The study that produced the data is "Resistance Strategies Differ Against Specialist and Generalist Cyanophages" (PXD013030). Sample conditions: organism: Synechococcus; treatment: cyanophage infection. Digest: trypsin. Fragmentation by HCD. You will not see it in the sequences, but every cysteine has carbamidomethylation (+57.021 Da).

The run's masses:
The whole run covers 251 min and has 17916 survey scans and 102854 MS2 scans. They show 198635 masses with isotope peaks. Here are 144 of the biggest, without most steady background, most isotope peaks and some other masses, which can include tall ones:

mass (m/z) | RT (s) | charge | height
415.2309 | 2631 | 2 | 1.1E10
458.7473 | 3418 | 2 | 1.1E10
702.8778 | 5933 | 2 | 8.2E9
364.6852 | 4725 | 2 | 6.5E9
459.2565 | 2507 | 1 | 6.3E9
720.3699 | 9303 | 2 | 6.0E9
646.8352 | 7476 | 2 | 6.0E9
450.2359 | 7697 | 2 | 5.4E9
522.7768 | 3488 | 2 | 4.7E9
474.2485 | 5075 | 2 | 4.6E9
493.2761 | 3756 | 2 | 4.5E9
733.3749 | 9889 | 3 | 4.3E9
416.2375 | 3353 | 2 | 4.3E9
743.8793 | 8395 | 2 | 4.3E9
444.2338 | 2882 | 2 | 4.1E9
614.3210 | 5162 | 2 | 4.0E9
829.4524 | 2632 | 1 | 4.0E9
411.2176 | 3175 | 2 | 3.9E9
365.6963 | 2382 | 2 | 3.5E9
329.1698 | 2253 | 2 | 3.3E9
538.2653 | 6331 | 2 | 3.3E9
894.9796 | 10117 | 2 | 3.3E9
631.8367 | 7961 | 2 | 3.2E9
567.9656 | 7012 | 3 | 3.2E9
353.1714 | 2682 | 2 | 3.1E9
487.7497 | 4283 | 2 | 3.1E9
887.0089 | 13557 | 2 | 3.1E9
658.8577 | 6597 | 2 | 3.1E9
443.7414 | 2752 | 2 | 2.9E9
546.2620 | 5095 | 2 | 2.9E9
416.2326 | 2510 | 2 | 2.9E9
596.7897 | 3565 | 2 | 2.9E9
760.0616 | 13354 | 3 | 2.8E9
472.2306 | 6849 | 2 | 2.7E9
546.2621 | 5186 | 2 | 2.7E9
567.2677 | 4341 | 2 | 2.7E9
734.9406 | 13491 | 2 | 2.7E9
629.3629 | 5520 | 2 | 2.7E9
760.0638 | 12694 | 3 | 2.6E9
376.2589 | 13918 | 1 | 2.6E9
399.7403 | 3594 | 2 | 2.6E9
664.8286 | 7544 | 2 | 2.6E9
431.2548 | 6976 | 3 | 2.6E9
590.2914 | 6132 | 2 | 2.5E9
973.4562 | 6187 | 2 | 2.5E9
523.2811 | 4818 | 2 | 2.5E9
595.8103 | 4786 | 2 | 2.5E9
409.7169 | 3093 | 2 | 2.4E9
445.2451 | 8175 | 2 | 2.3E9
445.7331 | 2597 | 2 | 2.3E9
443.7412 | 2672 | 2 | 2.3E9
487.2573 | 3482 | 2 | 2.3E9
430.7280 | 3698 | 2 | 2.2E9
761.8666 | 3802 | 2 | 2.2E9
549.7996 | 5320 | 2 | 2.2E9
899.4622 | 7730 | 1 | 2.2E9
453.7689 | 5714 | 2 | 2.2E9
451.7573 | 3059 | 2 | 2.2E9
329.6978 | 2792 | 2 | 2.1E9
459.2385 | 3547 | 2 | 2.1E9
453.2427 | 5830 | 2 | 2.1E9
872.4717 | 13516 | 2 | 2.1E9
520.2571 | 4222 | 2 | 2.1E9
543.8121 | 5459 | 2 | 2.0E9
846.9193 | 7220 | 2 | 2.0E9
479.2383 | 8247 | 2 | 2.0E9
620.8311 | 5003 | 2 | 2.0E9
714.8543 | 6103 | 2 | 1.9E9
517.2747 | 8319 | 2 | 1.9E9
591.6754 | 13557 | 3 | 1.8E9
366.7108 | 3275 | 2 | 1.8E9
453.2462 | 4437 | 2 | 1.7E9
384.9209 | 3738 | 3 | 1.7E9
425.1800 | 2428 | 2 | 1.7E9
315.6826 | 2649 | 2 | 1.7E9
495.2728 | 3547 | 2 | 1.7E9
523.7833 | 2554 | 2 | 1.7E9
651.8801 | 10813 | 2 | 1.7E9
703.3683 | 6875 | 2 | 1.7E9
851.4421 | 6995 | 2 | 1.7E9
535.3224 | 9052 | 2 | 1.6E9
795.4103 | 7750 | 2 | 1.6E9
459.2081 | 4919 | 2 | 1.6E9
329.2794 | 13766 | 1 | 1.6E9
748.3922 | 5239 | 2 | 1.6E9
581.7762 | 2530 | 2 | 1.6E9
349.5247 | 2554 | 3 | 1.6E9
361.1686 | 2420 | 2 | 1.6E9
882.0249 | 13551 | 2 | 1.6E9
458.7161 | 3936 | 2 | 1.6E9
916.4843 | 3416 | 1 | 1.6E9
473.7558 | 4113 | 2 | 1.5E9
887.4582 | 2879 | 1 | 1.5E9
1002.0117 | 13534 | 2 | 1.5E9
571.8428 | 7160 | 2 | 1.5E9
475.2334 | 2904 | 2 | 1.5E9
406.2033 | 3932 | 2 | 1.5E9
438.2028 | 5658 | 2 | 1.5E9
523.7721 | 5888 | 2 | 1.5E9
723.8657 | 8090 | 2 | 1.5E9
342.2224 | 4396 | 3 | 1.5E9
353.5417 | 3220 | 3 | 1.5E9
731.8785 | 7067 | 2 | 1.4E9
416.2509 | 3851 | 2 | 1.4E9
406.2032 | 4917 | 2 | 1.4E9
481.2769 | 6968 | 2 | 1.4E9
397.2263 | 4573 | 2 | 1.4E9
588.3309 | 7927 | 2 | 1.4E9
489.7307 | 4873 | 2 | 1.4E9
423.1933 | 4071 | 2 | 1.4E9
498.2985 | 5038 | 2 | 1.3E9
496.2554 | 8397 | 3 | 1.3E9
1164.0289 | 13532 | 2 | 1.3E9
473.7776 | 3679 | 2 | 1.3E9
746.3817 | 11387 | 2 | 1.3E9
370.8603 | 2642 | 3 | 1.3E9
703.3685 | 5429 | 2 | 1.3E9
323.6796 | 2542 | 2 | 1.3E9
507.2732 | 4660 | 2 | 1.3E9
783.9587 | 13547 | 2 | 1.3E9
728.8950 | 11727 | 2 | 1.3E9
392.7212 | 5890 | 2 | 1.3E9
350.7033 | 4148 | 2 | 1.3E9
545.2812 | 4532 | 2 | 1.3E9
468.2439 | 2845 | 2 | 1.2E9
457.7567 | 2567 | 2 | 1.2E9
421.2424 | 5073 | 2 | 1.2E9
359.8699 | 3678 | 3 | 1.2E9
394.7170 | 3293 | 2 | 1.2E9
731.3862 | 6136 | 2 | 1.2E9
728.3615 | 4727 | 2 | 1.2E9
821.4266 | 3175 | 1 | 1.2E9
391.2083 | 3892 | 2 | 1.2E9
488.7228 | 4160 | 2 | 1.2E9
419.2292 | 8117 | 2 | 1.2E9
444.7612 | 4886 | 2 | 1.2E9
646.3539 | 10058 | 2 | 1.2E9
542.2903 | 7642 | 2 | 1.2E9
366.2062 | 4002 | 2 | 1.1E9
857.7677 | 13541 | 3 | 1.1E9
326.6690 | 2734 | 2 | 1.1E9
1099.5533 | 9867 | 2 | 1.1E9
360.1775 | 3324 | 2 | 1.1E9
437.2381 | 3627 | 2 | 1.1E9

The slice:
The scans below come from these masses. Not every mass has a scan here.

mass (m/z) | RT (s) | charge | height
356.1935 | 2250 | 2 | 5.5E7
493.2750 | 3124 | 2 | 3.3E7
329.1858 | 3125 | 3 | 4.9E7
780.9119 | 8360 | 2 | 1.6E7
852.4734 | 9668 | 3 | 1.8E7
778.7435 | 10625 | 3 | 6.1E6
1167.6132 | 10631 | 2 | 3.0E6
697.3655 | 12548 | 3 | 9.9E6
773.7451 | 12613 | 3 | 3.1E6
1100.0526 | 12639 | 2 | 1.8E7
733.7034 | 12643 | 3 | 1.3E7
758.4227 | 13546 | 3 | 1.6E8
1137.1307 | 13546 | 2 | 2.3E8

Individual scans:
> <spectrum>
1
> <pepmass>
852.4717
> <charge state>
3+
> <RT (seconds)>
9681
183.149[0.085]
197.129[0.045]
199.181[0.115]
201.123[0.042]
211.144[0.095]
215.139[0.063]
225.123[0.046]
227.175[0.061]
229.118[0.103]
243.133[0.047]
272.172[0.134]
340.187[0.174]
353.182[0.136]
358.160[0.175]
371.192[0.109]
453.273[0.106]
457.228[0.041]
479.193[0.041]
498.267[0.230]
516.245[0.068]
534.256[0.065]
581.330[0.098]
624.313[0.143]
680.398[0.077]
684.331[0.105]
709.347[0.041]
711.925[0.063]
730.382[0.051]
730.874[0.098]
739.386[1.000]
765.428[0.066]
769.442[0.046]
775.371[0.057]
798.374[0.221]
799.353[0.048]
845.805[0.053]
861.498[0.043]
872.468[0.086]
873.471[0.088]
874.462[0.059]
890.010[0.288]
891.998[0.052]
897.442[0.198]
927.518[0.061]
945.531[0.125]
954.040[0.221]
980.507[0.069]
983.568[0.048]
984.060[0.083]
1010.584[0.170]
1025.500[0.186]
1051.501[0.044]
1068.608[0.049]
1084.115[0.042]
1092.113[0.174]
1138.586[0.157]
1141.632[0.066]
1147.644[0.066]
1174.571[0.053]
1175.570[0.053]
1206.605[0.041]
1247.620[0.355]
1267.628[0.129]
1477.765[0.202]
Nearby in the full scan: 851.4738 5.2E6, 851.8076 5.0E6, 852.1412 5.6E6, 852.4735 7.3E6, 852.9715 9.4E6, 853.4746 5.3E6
Matches:
1. ELQYLQGAIDEPKRPLAAIVGGSK via the M+2 peak [90%]
Peak assignments: 711.925 y14^2; 769.442 y15^2; 861.498 y17^2; 890.010 y18^2; 954.040 y19^2; 1010.584 y20^2; 1092.113 y21^2; 243.133 b2; 371.192 b3; 534.256 b4; 945.531 y19-NH3^2; 225.123 b2-H2O; 353.182 b3-H2O; 516.245 b4-H2O; 215.139 a2; 845.805 parent-H2O^3; 358.160 IDE internal

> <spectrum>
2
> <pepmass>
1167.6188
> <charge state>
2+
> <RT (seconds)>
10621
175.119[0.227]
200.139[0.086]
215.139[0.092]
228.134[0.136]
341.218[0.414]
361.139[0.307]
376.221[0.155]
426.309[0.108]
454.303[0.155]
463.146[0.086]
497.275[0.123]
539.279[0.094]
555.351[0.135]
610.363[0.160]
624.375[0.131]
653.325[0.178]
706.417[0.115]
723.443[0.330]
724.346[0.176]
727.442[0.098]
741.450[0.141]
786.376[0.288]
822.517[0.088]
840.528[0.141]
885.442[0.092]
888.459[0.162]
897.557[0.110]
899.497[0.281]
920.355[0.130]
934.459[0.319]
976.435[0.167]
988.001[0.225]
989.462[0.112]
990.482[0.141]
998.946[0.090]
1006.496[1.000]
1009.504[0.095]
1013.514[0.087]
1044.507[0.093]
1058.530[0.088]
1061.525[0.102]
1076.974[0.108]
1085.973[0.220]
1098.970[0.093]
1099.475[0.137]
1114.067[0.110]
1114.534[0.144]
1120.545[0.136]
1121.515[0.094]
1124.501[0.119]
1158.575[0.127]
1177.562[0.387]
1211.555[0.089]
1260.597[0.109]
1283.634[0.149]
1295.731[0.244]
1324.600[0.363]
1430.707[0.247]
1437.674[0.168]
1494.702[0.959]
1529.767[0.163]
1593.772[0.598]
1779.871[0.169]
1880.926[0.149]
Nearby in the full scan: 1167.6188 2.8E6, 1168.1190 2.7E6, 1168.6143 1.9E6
Matches:
1. IINITSVVGLM[+15.9949]GNPGQANYSAAK [90%]
Peak assignments: 376.221 y4; 539.279 y5; 653.325 y6; 1006.496 y10; 1120.545 y11; 1177.562 y12; 1324.600 y13; 1437.674 y14; 1494.702 y15; 1593.772 y16; 1779.871 y18; 1880.926 y19; 341.218 b3; 454.303 b4; 555.351 b5; 741.450 b7; 840.528 b8; 200.139 y2-H2O; 989.462 y10-NH3; 1260.597 y13-CH4SO; 1430.707 y15-CH4SO; 1529.767 y16-CH4SO; 624.375 b6-H2O; 723.443 b7-H2O; 822.517 b8-H2O; 426.309 a4; 215.139 IT internal; 228.134 IN internal

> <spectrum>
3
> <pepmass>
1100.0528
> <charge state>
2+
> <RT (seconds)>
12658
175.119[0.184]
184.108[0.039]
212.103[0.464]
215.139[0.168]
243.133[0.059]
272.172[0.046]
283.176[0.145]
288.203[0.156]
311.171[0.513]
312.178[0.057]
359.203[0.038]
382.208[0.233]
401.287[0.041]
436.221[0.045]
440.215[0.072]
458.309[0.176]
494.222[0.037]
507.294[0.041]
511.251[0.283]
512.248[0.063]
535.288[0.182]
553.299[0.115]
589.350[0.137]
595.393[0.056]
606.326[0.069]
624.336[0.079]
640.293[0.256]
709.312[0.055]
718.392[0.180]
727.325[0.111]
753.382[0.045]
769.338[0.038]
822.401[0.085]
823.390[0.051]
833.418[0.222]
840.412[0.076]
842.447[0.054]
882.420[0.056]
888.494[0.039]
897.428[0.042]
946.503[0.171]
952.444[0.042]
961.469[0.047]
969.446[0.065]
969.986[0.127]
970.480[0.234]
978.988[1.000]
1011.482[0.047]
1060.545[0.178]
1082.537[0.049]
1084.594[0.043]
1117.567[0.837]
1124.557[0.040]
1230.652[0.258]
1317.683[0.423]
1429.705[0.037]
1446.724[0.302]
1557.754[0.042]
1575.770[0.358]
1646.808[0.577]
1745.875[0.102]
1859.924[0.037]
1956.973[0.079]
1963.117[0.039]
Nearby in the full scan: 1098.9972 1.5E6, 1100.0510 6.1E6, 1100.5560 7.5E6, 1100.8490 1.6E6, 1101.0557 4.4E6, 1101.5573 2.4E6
Matches:
1. EIPNVAEESLGNLDEMGIIR [99%]
Peak assignments: 175.119 y1; 288.203 y2; 401.287 y3; 458.309 y4; 589.350 y5; 718.392 y6; 833.418 y7; 946.503 y8; 1060.545 y9; 1117.567 y10; 1230.652 y11; 1317.683 y12; 1446.724 y13; 1575.770 y14; 1646.808 y15; 1745.875 y16; 1859.924 y17; 1956.973 y18; 978.988 y18^2; 243.133 b2; 553.299 b5; 624.336 b6; 753.382 b7; 882.420 b8; 969.446 b9; 1082.537 b10; 1429.705 y13-NH3; 1557.754 y14-H2O; 969.986 y18-H2O^2; 970.480 y18-NH3^2; 436.221 b4-H2O; 535.288 b5-H2O; 606.326 b6-H2O; 215.139 a2; 184.108 PN-CO internal; 212.103 PN internal; 311.171 PNV internal; 382.208 PNVA internal; 511.251 PNVAE internal; 640.293 PNVAEE internal

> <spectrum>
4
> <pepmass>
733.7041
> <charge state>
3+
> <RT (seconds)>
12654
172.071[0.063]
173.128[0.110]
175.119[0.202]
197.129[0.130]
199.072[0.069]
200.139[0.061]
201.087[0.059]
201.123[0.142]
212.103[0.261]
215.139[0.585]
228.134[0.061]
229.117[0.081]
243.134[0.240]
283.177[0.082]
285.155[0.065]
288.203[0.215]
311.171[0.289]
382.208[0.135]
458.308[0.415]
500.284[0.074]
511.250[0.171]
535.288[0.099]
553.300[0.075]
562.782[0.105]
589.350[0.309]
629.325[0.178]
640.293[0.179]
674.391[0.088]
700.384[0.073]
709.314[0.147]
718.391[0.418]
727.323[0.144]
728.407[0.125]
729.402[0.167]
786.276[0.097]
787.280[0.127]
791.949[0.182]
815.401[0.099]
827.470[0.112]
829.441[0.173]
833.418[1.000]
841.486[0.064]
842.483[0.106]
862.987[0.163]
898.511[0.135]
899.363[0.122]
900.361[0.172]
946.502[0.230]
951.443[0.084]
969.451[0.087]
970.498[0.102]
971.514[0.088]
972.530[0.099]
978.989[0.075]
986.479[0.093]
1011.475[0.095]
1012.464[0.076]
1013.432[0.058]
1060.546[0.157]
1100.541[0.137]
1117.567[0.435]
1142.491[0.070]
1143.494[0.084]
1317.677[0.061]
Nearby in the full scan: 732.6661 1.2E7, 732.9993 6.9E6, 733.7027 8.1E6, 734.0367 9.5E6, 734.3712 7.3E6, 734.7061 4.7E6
The same neutral mass as scan 3, at another charge and at about the same time. Shared peaks include that scan's y5, y6, y7, y8, y9, y10, y12 and y18^2.
Matches:
1. EIPNVAEESLGNLDEMGIIR [99%]
Peak assignments: 175.119 y1; 288.203 y2; 458.308 y4; 589.350 y5; 718.391 y6; 833.418 y7; 946.502 y8; 1060.546 y9; 1117.567 y10; 1317.677 y12; 978.989 y18^2; 243.134 b2; 553.300 b5; 969.451 b9; 700.384 y6-H2O; 815.401 y7-H2O; 1100.541 y10-NH3; 535.288 b5-H2O; 951.443 b9-H2O; 215.139 a2; 172.071 GN internal; 173.128 SL-CO internal; 200.139 NL-CO internal; 201.087 AE internal; 201.123 SL internal; 212.103 PN internal; 228.134 NL internal; 229.117 LD internal; 285.155 NVA internal; 311.171 PNV internal; 382.208 PNVA internal; 511.250 PNVAE internal; 640.293 PNVAEE internal

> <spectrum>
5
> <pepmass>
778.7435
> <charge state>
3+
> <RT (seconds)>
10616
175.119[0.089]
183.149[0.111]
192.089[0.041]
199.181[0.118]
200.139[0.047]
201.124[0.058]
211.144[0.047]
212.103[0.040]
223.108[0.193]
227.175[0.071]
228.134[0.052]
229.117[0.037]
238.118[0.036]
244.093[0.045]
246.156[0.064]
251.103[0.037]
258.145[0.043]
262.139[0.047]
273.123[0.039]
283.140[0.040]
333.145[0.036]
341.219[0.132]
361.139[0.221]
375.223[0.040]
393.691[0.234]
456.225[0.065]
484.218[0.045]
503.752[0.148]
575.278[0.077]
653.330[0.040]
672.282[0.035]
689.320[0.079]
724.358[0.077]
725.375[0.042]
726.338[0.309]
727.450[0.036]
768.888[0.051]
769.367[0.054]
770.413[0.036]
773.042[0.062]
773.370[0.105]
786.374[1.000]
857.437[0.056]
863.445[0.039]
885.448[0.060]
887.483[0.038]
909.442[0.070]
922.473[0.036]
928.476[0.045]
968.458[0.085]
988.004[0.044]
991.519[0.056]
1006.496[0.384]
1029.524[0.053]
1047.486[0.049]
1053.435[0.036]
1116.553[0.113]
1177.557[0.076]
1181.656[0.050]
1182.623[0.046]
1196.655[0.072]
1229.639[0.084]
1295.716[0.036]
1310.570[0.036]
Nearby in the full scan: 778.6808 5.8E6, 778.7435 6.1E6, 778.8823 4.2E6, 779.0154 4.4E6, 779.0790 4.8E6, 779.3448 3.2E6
Same neutral mass as scan 2, at another charge and at about the same time. Recurring here: that scan's b3, y6, y10 and y12.
Matches:
1. IINITSVVGLM[+15.9949]GNPGQANYSAAK [90%]
Peak assignments: 653.330 y6; 724.358 y7; 909.442 y9; 1006.496 y10; 503.752 y10^2; 1177.557 y12; 227.175 b2; 341.219 b3; 200.139 y2-H2O; 201.124 y2-NH3; 199.181 a2; 283.140 PGQ internal

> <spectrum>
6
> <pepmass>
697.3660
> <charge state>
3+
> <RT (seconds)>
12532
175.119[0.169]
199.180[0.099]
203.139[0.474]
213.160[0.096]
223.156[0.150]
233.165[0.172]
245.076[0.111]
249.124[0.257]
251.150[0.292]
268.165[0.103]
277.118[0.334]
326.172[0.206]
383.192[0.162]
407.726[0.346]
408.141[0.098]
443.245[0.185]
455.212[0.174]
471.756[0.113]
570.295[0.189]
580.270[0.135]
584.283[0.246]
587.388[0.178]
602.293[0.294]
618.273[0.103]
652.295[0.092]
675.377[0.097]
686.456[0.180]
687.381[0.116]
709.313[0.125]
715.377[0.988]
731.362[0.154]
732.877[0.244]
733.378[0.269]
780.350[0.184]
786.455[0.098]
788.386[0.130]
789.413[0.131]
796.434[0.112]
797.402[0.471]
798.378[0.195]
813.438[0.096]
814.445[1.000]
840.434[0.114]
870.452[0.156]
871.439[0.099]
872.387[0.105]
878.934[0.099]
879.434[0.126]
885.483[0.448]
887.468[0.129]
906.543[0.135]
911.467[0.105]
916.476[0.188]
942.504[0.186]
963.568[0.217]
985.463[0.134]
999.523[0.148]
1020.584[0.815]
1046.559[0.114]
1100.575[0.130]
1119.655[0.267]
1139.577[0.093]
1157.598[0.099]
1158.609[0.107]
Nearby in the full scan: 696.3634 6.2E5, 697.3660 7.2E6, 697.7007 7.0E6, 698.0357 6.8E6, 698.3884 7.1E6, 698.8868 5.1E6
Matches:
1. HITYSLVAGGTGPLDEYLIA [99%]
Peak assignments: 203.139 y2; 251.150 b2; 602.293 b5; 715.377 b6; 814.445 b7; 407.726 b7^2; 885.483 b8; 443.245 b8^2; 942.504 b9; 471.756 b9^2; 999.523 b10; 1100.575 b11; 1157.598 b12; 584.283 b5-H2O; 796.434 b7-H2O; 1139.577 b12-H2O; 570.295 b12-H2O^2; 732.877 b15-H2O^2; 797.402 b16-H2O^2; 878.934 b17-H2O^2; 223.156 a2; 687.381 a6; 786.455 a7; 213.160 LV internal; 245.076 DE internal; 268.165 GPL internal; 326.172 PLD internal; 383.192 GPLD internal; 408.141 DEY internal; 455.212 PLDE internal; 618.273 PLDEY internal; 731.362 PLDEYL internal; 733.378 b15-H2O^2 isotope; 879.434 b17-H2O^2 isotope; 1158.609 b12 isotope

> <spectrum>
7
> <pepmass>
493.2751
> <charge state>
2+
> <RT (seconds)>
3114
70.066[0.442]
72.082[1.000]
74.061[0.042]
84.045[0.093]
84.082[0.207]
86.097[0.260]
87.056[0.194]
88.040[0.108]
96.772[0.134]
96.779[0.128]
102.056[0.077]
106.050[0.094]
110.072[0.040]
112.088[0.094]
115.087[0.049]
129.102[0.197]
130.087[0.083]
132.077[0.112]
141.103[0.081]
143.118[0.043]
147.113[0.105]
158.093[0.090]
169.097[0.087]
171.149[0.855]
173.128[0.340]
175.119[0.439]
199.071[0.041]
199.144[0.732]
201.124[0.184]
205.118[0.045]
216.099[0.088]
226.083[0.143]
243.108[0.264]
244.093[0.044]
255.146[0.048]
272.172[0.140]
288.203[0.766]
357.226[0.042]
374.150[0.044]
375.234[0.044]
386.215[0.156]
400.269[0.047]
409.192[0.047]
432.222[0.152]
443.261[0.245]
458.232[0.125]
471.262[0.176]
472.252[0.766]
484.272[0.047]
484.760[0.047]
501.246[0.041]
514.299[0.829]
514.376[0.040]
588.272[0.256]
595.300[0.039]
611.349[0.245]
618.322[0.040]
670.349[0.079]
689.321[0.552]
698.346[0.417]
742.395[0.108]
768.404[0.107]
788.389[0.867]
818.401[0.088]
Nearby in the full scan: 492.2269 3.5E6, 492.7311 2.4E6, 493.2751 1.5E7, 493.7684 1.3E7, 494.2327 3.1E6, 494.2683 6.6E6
Matches:
1. TVRDPELR [95%]
Peak assignments: 175.119 y1; 288.203 y2; 514.299 y4; 201.124 b2; 357.226 b3; 472.252 b4; 698.346 b6; 158.093 y1-NH3; 768.404 y6-NH3; 74.061 a1; 173.128 a2; 670.349 a6; 484.272 parent-H2O^2; 484.760 parent-NH3^2; 70.066 imm P; 72.082 imm V; 84.045 imm E-H2O; 86.097 imm L/I; 88.040 imm D; 102.056 imm E; 112.088 imm R-NH3
Another precursor seems to contribute: VVVTSDNPR, 2+, precursor 493.77. Ions: 199.144 b2; 272.172 y2; 386.215 y3; 501.246 y4; 588.272 y5; 689.321 y6; 788.389 y7

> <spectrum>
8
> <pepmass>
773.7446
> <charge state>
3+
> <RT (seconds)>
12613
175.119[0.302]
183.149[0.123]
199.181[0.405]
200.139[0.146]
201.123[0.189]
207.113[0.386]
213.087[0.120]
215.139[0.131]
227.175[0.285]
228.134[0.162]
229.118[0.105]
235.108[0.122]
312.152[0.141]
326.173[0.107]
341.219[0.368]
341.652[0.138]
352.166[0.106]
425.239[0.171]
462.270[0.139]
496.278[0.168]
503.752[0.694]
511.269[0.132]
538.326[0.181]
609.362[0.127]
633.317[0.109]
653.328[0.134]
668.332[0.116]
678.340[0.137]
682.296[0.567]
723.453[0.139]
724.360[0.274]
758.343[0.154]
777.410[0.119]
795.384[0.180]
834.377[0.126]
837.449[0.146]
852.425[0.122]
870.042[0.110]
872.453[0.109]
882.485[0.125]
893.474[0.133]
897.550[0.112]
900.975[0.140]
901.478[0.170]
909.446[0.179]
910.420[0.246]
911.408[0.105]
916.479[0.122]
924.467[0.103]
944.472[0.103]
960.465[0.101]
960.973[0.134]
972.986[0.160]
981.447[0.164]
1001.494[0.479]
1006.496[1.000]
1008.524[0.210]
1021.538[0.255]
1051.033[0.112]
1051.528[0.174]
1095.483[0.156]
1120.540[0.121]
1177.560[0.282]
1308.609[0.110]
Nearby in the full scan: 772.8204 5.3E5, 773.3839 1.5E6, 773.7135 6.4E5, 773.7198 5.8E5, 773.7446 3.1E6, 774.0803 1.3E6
Matches:
1. IINITSVVGLMGNPGQANYSAAK via the M+1 peak [99%]
Peak assignments: 653.328 y6; 724.360 y7; 852.425 y8; 909.446 y9; 1006.496 y10; 503.752 y10^2; 1120.540 y11; 1177.560 y12; 1308.609 y13; 227.175 b2; 341.219 b3; 897.550 b9; 200.139 y2-H2O; 201.123 y2-NH3; 538.326 b5-NH3; 199.181 a2

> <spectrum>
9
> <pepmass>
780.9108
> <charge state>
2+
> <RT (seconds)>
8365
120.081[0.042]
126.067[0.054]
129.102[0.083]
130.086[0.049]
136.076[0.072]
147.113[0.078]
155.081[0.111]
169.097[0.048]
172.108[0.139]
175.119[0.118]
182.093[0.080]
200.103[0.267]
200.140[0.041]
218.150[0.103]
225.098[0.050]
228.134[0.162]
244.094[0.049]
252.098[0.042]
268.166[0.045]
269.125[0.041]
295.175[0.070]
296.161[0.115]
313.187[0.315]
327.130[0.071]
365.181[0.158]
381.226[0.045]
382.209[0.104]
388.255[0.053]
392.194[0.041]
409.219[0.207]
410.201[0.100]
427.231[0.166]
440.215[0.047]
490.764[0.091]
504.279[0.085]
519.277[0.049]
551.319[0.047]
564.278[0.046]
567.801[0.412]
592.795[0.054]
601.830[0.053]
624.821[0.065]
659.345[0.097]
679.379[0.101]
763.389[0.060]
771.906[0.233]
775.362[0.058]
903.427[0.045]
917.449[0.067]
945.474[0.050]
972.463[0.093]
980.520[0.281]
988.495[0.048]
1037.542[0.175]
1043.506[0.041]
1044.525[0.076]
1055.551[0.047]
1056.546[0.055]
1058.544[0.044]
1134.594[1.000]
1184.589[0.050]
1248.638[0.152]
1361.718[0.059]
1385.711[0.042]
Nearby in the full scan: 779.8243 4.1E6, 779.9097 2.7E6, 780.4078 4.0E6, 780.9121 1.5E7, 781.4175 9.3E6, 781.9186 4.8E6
Matches:
1. QALNPGPGFGAYGIAK [99%]
Peak assignments: 147.113 y1; 218.150 y2; 388.255 y4; 551.319 y5; 679.379 y7; 980.520 y10; 490.764 y10^2; 1037.542 y11; 519.277 y11^2; 1134.594 y12; 567.801 y12^2; 1248.638 y13; 624.821 y13^2; 1361.718 y14; 200.103 b2; 313.187 b3; 427.231 b4; 129.102 y1-H2O; 130.086 y1-NH3; 200.140 y2-H2O; 182.093 b2-H2O; 295.175 b3-H2O; 296.161 b3-NH3; 409.219 b4-H2O; 410.201 b4-NH3; 564.278 b6-NH3; 172.108 a2; 771.906 parent-H2O^2; 155.081 PG internal; 228.134 LN internal; 269.125 NPG internal; 382.209 LNPG internal; 120.081 imm F; 136.076 imm Y

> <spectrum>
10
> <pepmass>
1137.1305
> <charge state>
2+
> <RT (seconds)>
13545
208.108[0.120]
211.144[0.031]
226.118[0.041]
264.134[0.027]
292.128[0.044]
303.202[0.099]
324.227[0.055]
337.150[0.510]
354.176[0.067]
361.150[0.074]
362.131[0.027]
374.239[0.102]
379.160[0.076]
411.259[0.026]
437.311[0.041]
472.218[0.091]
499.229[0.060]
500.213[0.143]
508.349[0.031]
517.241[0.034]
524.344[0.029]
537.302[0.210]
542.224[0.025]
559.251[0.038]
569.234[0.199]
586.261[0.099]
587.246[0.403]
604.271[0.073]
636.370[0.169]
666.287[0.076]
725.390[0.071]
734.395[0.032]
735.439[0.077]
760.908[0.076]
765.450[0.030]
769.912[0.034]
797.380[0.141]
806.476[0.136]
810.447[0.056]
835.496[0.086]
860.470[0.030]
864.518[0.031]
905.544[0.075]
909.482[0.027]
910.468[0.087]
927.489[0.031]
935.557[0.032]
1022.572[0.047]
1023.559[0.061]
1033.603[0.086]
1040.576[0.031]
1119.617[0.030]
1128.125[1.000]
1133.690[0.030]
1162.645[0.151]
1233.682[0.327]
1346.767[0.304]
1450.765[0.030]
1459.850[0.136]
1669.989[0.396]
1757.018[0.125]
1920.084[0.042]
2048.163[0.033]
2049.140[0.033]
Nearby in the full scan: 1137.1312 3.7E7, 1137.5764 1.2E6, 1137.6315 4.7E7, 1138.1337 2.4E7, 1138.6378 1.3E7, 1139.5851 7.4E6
Matches: unassigned

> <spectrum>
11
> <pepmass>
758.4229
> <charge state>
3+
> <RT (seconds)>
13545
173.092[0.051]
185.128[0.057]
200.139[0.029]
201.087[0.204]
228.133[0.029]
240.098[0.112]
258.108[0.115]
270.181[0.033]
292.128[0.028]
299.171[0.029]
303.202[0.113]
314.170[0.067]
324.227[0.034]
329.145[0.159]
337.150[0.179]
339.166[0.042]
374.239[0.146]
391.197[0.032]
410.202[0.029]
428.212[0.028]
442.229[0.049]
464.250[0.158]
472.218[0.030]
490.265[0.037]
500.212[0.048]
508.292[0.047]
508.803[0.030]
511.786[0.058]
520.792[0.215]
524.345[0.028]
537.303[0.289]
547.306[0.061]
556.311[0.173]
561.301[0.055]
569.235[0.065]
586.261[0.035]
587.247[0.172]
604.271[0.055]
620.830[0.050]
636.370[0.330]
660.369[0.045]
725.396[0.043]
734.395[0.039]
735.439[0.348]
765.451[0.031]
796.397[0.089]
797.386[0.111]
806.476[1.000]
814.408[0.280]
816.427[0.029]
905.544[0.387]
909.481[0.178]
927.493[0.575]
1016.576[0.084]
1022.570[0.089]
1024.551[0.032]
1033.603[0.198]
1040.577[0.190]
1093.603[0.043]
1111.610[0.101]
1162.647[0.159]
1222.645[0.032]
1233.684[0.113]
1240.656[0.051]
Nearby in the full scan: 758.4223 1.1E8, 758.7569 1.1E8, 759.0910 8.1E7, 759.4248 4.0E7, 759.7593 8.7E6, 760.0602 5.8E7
Matches:
1. QP[+15.9949]QFSPLILAEQVAVVYAGVK [45%]
Peak assignments: 303.202 y3; 374.239 y4; 537.303 y5; 636.370 y6; 735.439 y7; 806.476 y8; 905.544 y9; 1033.603 y10; 1162.647 y11; 1233.684 y12; 1016.576 y19^2; 604.271 b5; 814.408 b7; 927.493 b8; 1040.577 b9; 1111.610 b10; 1240.656 b11; 500.212 b4-NH3; 586.261 b5-H2O; 587.247 b5-NH3; 796.397 b7-H2O; 797.386 b7-NH3; 909.481 b8-H2O; 1022.570 b9-H2O; 1093.603 b10-H2O; 1222.645 b11-H2O; 173.092 AE-CO internal; 185.128 LA internal; 200.139 QV-CO internal; 201.087 AE internal; 228.133 QV internal; 240.098 EQ-H2O internal; 258.108 EQ internal; 270.181 VAV internal; 292.128 YAG internal; 299.171 QVA internal; 314.170 LAE internal; 324.227 PLI internal; 329.145 AEQ internal; 391.197 VYAG internal; 428.212 AEQV internal; 442.229 LAEQ internal

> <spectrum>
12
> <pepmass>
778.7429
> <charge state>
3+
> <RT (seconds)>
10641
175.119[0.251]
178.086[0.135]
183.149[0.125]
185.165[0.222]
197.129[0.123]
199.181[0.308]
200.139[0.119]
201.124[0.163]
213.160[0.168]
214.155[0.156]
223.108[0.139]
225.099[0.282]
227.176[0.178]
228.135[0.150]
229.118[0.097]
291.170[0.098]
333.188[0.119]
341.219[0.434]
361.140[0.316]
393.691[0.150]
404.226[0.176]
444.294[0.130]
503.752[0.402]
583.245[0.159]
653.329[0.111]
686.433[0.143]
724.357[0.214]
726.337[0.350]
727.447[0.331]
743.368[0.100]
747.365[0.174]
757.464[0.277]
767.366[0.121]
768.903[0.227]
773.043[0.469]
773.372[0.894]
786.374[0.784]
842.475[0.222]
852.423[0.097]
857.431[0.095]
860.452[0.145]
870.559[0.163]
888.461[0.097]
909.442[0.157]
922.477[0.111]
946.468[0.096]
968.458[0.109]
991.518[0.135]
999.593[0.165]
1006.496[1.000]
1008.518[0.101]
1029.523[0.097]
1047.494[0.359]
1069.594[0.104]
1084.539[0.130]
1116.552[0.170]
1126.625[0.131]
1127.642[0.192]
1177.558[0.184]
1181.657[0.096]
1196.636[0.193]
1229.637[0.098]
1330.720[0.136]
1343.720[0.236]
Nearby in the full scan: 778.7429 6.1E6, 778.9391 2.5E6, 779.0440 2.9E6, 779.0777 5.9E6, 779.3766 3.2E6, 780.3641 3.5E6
Same precursor as scan 5 and at about the same time. The peaks in common include that scan's b2, b3, y6, y7, y9, y10, y10^2 and y12.
Matches:
1. IINITSVVGLM[+15.9949]GNPGQANYSAAK [90%]
Peak assignments: 653.329 y6; 724.357 y7; 852.423 y8; 909.442 y9; 1006.496 y10; 503.752 y10^2; 1177.558 y12; 227.176 b2; 341.219 b3; 200.139 y2-H2O; 201.124 y2-NH3; 199.181 a2

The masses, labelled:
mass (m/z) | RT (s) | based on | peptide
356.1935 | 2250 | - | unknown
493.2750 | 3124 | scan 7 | TVRDPELR
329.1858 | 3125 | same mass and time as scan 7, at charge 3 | TVRDPELR
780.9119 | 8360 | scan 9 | QALNPGPGFGAYGIAK
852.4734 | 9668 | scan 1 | ELQYLQGAIDEPKRPLAAIVGGSK via the M+2 peak
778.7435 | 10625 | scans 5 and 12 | IINITSVVGLM[+15.9949]GNPGQANYSAAK
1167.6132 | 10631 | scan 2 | IINITSVVGLM[+15.9949]GNPGQANYSAAK
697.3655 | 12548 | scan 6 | HITYSLVAGGTGPLDEYLIA
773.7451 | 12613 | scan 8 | IINITSVVGLMGNPGQANYSAAK via the M+1 peak
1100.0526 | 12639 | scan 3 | EIPNVAEESLGNLDEMGIIR
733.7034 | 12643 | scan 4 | EIPNVAEESLGNLDEMGIIR
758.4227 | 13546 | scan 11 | QP[+15.9949]QFSPLILAEQVAVVYAGVK (only a guess)
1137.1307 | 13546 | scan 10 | unknown